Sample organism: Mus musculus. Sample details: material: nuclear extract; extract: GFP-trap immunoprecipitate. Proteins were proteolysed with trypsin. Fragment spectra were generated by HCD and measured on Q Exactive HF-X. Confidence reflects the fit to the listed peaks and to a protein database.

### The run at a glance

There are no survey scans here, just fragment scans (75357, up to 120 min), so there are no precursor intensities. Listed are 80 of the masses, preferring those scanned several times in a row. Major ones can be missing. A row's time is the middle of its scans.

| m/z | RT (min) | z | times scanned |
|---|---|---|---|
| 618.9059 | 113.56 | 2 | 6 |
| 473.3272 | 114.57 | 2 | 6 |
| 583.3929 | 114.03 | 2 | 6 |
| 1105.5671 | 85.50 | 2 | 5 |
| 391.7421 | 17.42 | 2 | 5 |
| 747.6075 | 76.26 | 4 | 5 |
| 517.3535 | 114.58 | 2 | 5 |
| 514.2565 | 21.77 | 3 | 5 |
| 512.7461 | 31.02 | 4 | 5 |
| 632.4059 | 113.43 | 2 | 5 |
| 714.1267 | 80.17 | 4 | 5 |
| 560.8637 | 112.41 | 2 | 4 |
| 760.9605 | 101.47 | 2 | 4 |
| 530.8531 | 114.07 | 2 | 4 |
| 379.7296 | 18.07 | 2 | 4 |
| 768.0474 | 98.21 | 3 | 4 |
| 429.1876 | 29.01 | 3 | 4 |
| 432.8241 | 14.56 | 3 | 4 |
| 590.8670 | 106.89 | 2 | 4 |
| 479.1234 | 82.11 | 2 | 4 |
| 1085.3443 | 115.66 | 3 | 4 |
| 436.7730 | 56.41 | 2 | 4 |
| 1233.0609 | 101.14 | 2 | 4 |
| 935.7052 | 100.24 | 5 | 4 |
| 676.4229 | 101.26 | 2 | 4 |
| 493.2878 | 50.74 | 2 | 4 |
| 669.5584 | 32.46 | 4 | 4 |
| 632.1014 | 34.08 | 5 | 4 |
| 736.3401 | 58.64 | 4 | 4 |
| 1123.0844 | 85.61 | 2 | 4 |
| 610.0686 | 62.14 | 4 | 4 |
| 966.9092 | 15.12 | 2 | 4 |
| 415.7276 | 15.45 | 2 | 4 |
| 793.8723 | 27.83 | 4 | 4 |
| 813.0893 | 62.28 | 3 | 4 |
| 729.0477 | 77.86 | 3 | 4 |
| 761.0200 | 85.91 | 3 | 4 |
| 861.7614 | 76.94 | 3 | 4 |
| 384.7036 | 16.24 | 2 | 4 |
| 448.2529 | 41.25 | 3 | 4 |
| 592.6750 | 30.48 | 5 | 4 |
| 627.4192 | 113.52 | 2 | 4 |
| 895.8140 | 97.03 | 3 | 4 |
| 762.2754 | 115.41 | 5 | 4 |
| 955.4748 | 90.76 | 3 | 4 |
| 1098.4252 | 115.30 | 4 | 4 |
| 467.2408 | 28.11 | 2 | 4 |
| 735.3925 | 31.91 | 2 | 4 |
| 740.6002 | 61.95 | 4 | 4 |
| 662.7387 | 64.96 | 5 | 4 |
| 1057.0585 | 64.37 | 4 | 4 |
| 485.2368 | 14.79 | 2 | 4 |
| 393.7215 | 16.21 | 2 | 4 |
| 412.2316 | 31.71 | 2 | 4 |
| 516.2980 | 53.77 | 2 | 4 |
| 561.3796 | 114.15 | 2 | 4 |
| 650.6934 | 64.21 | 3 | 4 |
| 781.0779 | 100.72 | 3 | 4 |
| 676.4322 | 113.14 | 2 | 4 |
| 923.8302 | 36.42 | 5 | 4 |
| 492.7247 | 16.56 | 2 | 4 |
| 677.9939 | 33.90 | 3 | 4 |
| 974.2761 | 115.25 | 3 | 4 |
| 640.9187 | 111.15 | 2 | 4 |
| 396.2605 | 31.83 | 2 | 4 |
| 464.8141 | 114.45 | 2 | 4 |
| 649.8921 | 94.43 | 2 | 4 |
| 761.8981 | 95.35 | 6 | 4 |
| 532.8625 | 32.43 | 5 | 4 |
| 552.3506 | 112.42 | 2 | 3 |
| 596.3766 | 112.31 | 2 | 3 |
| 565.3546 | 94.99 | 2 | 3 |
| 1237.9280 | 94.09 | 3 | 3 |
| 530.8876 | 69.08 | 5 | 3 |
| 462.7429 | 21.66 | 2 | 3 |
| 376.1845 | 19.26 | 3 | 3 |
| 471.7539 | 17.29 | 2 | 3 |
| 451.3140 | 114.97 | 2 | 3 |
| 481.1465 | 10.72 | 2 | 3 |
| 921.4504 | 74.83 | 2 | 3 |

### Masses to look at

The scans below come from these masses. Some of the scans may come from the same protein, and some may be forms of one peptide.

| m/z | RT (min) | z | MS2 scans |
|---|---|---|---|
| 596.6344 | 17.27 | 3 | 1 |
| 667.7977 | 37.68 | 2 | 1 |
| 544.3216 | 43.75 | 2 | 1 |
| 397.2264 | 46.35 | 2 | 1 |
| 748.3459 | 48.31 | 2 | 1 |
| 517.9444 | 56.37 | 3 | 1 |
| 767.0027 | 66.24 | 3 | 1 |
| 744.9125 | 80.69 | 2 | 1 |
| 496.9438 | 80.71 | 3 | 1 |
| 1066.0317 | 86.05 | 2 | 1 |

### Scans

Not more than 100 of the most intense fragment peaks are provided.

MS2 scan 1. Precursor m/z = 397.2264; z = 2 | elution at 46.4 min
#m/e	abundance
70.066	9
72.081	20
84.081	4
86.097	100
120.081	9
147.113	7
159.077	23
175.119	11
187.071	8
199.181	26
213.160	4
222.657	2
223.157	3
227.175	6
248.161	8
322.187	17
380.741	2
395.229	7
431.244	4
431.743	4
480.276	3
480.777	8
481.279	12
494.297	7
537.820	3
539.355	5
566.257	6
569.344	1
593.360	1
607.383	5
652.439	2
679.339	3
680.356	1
Matches:
1. DALVFTK: 99%
Source protein: MORC family CW-type zinc finger protein 4 (Morc4, Q8BMD7)
Assigned peaks: 72.081 is imm. V, 84.081 is imm. K-NH3, 86.097 is imm. L/I, 120.081 is imm. F, 147.113 is y1, 159.077 is a2, 187.071 is b2, 213.160 is internal-LV, 248.161 is y2, 395.229 is y3, 494.297 is y4, 607.383 is y5

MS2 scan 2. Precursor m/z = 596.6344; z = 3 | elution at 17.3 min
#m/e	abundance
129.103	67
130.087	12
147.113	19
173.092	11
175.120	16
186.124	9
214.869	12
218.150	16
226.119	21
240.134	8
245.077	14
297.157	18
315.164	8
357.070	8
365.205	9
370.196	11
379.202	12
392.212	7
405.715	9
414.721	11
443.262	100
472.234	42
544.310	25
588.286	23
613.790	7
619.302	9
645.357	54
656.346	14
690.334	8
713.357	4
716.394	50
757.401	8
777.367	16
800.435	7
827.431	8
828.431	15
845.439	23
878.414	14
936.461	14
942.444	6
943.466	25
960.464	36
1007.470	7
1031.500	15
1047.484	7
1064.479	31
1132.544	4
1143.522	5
Matches:
1. RKQNETADEATTPQAK: 99%
Source protein: Nucleolar and coiled-body phosphoprotein 1 (Nolc1, E9Q5C9)
Assigned peaks: 129.103 is y1-H2O, 130.087 is y1-NH3, 147.113 is y1, 173.092 is internal-TA, 218.150 is y2, 226.119 is internal-PQ, 245.077 is internal-DE, 297.157 is internal-PQA, 370.196 is b6-H2O 2+, 379.202 is b6 2+, 405.715 is b7-H2O 2+, 414.721 is b7 2+, 443.262 is y4, 472.234 is b8 2+, 544.310 is y5, 613.790 is b11-H2O 2+, 645.357 is y6, 656.346 is b5, 716.394 is y7, 757.401 is b6, 777.367 is b14-NH3 2+, 800.435 is a7, 827.431 is y8-H2O, 828.431 is b7, 845.439 is y8, 943.466 is b8, 960.464 is y9, 1031.500 is y10, 1132.544 is y11
Probably co-isolated: KGETSAANMQR, 2+, precursor 596.79. Ions: 175.120 is y1, 186.124 is b2, 315.164 is b3, 619.302 is y5, 690.334 is y6, 878.414 is y8, 1064.479 is y10

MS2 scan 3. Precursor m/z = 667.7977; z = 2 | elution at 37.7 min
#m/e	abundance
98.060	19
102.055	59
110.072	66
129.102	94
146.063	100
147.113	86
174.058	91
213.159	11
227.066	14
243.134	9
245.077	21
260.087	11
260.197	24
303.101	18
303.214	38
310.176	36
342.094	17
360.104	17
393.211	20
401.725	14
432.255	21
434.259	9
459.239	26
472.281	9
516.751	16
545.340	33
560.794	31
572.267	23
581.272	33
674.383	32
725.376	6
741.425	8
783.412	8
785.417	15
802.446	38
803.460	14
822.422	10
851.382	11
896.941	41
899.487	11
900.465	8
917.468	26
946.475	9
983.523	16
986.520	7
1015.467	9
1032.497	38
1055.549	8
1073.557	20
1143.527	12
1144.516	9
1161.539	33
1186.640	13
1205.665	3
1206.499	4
Matches:
1. (+42.01)-MEDDQELERK: 99%
Source protein: Polymerase (RNA) I polypeptide D (Polr1d, Q9D1M1)
Assigned peaks: 102.055 is imm. E, 129.102 is y1-H2O, 146.063 is a1, 147.113 is y1, 174.058 is b1, 227.066 is internal-ED-H2O, 243.134 is internal-EL, 245.077 is internal-ED, 303.101 is b2, 303.214 is y2, 342.094 is internal-EDD-H2O, 360.104 is internal-EDD, 393.211 is y6-NH3 2+, 401.725 is y6 2+, 432.255 is y3, 459.239 is y7 2+, 516.751 is y8 2+, 545.340 is y4, 572.267 is y9-H2O 2+, 581.272 is y9 2+, 674.383 is y5, 785.417 is y6-NH3, 802.446 is y6, 917.468 is y7, 1015.467 is y8-NH3, 1032.497 is y8, 1143.527 is y9-H2O, 1144.516 is y9-NH3, 1161.539 is y9

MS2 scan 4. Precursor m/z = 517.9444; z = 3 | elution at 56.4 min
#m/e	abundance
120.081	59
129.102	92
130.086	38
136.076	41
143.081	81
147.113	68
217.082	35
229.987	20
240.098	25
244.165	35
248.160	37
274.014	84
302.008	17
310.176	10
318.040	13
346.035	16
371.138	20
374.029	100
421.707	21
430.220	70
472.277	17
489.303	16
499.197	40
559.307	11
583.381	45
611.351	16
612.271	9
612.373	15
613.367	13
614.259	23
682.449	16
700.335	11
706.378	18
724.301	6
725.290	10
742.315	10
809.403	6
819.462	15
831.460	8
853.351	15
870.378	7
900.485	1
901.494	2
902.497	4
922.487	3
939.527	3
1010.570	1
Matches:
1. KLLDLVQQSCNYK: 99%
Source protein: NHP2-like protein 1 (Snu13, Q9D0T1)
Assigned peaks: 129.102 is y1-H2O, 130.086 is y1-NH3, 136.076 is imm. Y, 147.113 is y1, 310.176 is y2, 583.381 is b5, 614.259 is y5, 682.449 is b6, 724.301 is y6-H2O, 725.290 is y6-NH3, 742.315 is y6, 853.351 is y7-NH3, 870.378 is y7

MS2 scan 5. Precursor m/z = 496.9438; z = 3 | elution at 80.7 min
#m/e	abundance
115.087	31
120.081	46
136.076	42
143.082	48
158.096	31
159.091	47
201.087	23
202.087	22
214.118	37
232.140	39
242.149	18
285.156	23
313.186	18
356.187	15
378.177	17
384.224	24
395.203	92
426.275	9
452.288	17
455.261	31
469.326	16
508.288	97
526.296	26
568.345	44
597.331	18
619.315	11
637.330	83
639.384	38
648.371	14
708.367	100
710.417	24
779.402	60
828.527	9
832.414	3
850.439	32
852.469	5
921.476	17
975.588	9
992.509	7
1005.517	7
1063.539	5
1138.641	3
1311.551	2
Matches:
1. LGLAAAAAAAAELYGR: 99%
Source protein: Zinc finger protein ZIC 5 (Zic5, Q7TQ40)
Assigned peaks: 115.087 is internal-AA-CO, 136.076 is imm. Y, 143.082 is internal-AA, 201.087 is internal-AE, 214.118 is internal-AAA, 232.140 is y2, 242.149 is internal-GLA, 285.156 is internal-AAAA, 313.186 is internal-GLAA, 378.177 is y3-NH3, 395.203 is y3, 426.275 is b5, 508.288 is y4, 568.345 is b7, 619.315 is y5-H2O, 637.330 is y5, 639.384 is b8, 708.367 is y6, 710.417 is b9, 779.402 is y7, 850.439 is y8, 921.476 is y9, 992.509 is y10, 1063.539 is y11

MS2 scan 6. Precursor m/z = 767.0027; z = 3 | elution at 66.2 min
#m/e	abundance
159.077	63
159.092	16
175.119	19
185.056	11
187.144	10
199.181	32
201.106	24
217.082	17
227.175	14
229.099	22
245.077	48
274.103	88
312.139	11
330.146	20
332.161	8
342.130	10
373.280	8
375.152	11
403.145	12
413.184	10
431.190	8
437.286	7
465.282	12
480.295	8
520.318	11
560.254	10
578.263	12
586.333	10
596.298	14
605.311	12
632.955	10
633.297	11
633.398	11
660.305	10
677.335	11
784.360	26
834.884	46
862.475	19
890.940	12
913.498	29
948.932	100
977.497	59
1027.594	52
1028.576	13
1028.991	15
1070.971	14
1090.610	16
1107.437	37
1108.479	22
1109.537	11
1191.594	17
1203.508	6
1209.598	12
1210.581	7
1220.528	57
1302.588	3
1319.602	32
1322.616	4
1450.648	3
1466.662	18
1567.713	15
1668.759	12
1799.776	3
Matches:
1. SADEPMTTFVLCNE(-18.01)CGNRW(+15.99)K: 40%
Source protein: Transcription elongation factor A protein 3 (Tcea3, P23881), if the peptide is right
Assigned peaks: 159.077 is b2, 159.092 is imm. W, 201.106 is internal-PM-CO, 217.082 is internal-DE-CO, 229.099 is internal-PM, 245.077 is internal-DE, 274.103 is b3, 312.139 is internal-PMT-H2O, 330.146 is internal-PMT, 332.161 is y2-NH3, 342.130 is internal-DEP, 375.152 is a4, 403.145 is b4, 578.263 is internal-PMTTF, 660.305 is y11 2+, 677.335 is internal-PMTTFV, 784.360 is y13 2+, 834.884 is y14 2+, 948.932 is y16 2+, 1070.971 is y18 2+, 1107.437 is y9, 1203.508 is y10-NH3, 1220.528 is y10, 1319.602 is y11, 1466.662 is y12, 1567.713 is y13, 1668.759 is y14

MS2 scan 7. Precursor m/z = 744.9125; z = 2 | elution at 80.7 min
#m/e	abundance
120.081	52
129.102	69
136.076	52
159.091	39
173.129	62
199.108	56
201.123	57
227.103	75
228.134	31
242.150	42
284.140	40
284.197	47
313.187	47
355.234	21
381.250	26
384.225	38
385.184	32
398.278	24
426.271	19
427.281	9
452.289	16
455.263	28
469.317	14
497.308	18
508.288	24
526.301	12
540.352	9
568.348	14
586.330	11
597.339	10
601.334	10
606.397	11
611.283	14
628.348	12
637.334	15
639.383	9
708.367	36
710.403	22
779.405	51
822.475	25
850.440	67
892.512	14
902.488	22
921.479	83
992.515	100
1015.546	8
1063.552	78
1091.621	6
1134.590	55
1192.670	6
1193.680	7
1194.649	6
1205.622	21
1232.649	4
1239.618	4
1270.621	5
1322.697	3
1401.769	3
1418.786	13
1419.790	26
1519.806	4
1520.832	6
Same neutral mass as scan 5, at another charge and at about the same time. Shared peaks include that scan's y4, y5, y6, y7, y8, y9, y10 and y11.
Matches:
1. LGLAAAAAAAAELYGR: 99%
Source protein: Zinc finger protein ZIC 5 (Zic5, Q7TQ40)
Assigned peaks: 136.076 is imm. Y, 242.150 is internal-GLA, 284.197 is b3, 313.187 is internal-GLAA, 355.234 is b4, 398.278 is a5, 426.271 is b5, 497.308 is b6, 508.288 is y4, 540.352 is a7, 568.348 is b7, 637.334 is y5, 639.383 is b8, 708.367 is y6, 779.405 is y7, 850.440 is y8, 921.479 is y9, 992.515 is y10, 1063.552 is y11, 1134.590 is y12, 1205.622 is y13

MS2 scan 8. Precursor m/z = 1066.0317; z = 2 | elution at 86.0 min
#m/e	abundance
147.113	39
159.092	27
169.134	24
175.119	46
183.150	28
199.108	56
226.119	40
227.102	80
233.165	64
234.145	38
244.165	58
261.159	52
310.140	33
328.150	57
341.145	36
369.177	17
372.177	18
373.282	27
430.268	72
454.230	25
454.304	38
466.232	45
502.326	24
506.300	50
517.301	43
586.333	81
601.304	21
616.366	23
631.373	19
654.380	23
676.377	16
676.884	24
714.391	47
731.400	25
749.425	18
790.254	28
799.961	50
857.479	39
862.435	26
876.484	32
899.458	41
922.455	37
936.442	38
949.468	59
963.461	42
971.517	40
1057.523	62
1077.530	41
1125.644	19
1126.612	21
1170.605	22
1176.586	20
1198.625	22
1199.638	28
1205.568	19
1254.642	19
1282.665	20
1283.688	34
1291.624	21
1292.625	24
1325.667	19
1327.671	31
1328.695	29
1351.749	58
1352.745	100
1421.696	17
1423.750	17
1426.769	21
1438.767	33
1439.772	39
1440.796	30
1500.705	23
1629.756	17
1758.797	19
Relative to scan 3, this peptide measures about 796.47 Da heavier. Recurring here: scan 3's y1. Moved by the same mass, divided by the ion's charge: that scan's y6 2+ to 799.961 (y13 2+ here), y7 2+ to 857.479 (y14 2+ here).
Matches:
1. (+42.01)-MEDDQELERKAIEELLK: 90%
Source protein: Polymerase (RNA) I polypeptide D (Polr1d, Q9D1M1)
Assigned peaks: 147.113 is y1, 373.282 is y3, 502.326 is y4, 631.373 is y5, 790.254 is b6, 799.961 is y13 2+, 857.479 is y14 2+, 936.442 is b15 2+, 1057.523 is parent-NH3 2+, 1500.705 is b12, 1629.756 is b13, 1758.797 is b14
Probably co-isolated: KYTLPPGVDPTLVSSSLSPEGTLTVEAPLPK, 3+, precursor 1065.25. Ions: 244.165 is y2, 454.304 is y4, 506.300 is b4, 654.380 is y6, 1351.749 is y13

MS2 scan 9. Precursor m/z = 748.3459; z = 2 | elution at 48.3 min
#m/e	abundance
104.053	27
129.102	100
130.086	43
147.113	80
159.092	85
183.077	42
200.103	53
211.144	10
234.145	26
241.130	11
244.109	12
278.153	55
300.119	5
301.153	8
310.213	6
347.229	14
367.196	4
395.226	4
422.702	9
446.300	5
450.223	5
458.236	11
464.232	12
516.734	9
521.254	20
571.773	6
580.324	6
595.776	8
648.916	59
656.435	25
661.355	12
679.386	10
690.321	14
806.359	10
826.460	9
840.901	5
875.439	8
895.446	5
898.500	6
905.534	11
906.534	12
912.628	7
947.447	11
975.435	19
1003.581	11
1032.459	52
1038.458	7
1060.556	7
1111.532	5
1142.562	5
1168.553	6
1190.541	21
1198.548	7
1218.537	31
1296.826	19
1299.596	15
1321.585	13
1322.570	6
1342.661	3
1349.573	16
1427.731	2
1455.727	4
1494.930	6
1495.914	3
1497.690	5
Matches:
1. TRAETMGPMGWMK: 99%
Source protein: Polymerase (RNA) I polypeptide D (Polr1d, Q9D1M1)
Assigned peaks: 104.053 is imm. M, 129.102 is y1-H2O, 130.086 is y1-NH3, 147.113 is y1, 159.092 is imm. W, 241.130 is b2-NH3, 244.109 is internal-GW, 278.153 is y2, 422.702 is b8 2+, 458.236 is b4, 464.232 is y3, 516.734 is b10 2+, 521.254 is y4, 690.321 is b6, 947.447 is a9, 975.435 is b9, 1032.459 is b10, 1038.458 is y9, 1190.541 is a11, 1218.537 is b11, 1321.585 is a12, 1349.573 is b12

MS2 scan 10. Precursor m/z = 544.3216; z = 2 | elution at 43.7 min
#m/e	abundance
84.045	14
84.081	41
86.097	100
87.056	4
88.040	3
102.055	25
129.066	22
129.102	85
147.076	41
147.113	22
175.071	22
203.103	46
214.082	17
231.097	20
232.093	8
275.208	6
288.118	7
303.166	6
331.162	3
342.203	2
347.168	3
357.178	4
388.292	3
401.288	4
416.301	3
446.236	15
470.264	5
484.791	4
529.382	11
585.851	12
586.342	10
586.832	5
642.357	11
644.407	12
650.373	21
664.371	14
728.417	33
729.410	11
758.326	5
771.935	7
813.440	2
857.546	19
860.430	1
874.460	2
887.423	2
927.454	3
Matches:
1. TEGALDLLKK: 99%
Source protein: Transcription elongation factor A protein 3 (Tcea3, P23881)
Assigned peaks: 84.045 is imm. E-H2O, 84.081 is imm. K-NH3, 86.097 is imm. L/I, 88.040 is imm. D, 102.055 is imm. E, 129.102 is y1-H2O, 147.113 is y1, 203.103 is a2, 231.097 is b2, 275.208 is y2, 288.118 is b3, 342.203 is internal-LDL, 357.178 is internal-GALD, 388.292 is y3, 484.791 is y9-H2O 2+, 813.440 is b8, 857.546 is y8
Probably co-isolated: SSGVEGRDVVDLIRK, 3+, precursor 543.97. Ions: 175.071 is b2, 232.093 is b3, 331.162 is b4, 416.301 is y3, 529.382 is y4, 644.407 is y5, 887.423 is b9

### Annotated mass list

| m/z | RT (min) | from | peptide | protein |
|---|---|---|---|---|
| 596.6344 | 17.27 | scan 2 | RKQNETADEATTPQAK | Nolc1 |
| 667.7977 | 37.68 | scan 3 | (+42.01)-MEDDQELERK | Polr1d |
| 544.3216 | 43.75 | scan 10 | TEGALDLLKK | Tcea3 |
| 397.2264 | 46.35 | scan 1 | DALVFTK | Morc4 |
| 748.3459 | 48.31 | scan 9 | TRAETMGPMGWMK | Polr1d |
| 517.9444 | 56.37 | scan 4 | KLLDLVQQSCNYK | Snu13 |
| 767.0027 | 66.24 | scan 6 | SADEPMTTFVLCNE(-18.01)CGNRW(+15.99)K (only a guess) | Tcea3, if the peptide is right |
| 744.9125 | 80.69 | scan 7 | LGLAAAAAAAAELYGR | Zic5 |
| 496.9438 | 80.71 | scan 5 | LGLAAAAAAAAELYGR | Zic5 |
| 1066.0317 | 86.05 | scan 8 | (+42.01)-MEDDQELERKAIEELLK | Polr1d |

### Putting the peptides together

- Scans 3, 8 and 9: 3 peptides of Polymerase (RNA) I polypeptide D (Polr1d, Q9D1M1). These scans cover residues 1-17 and 24-36 of its 126 residues.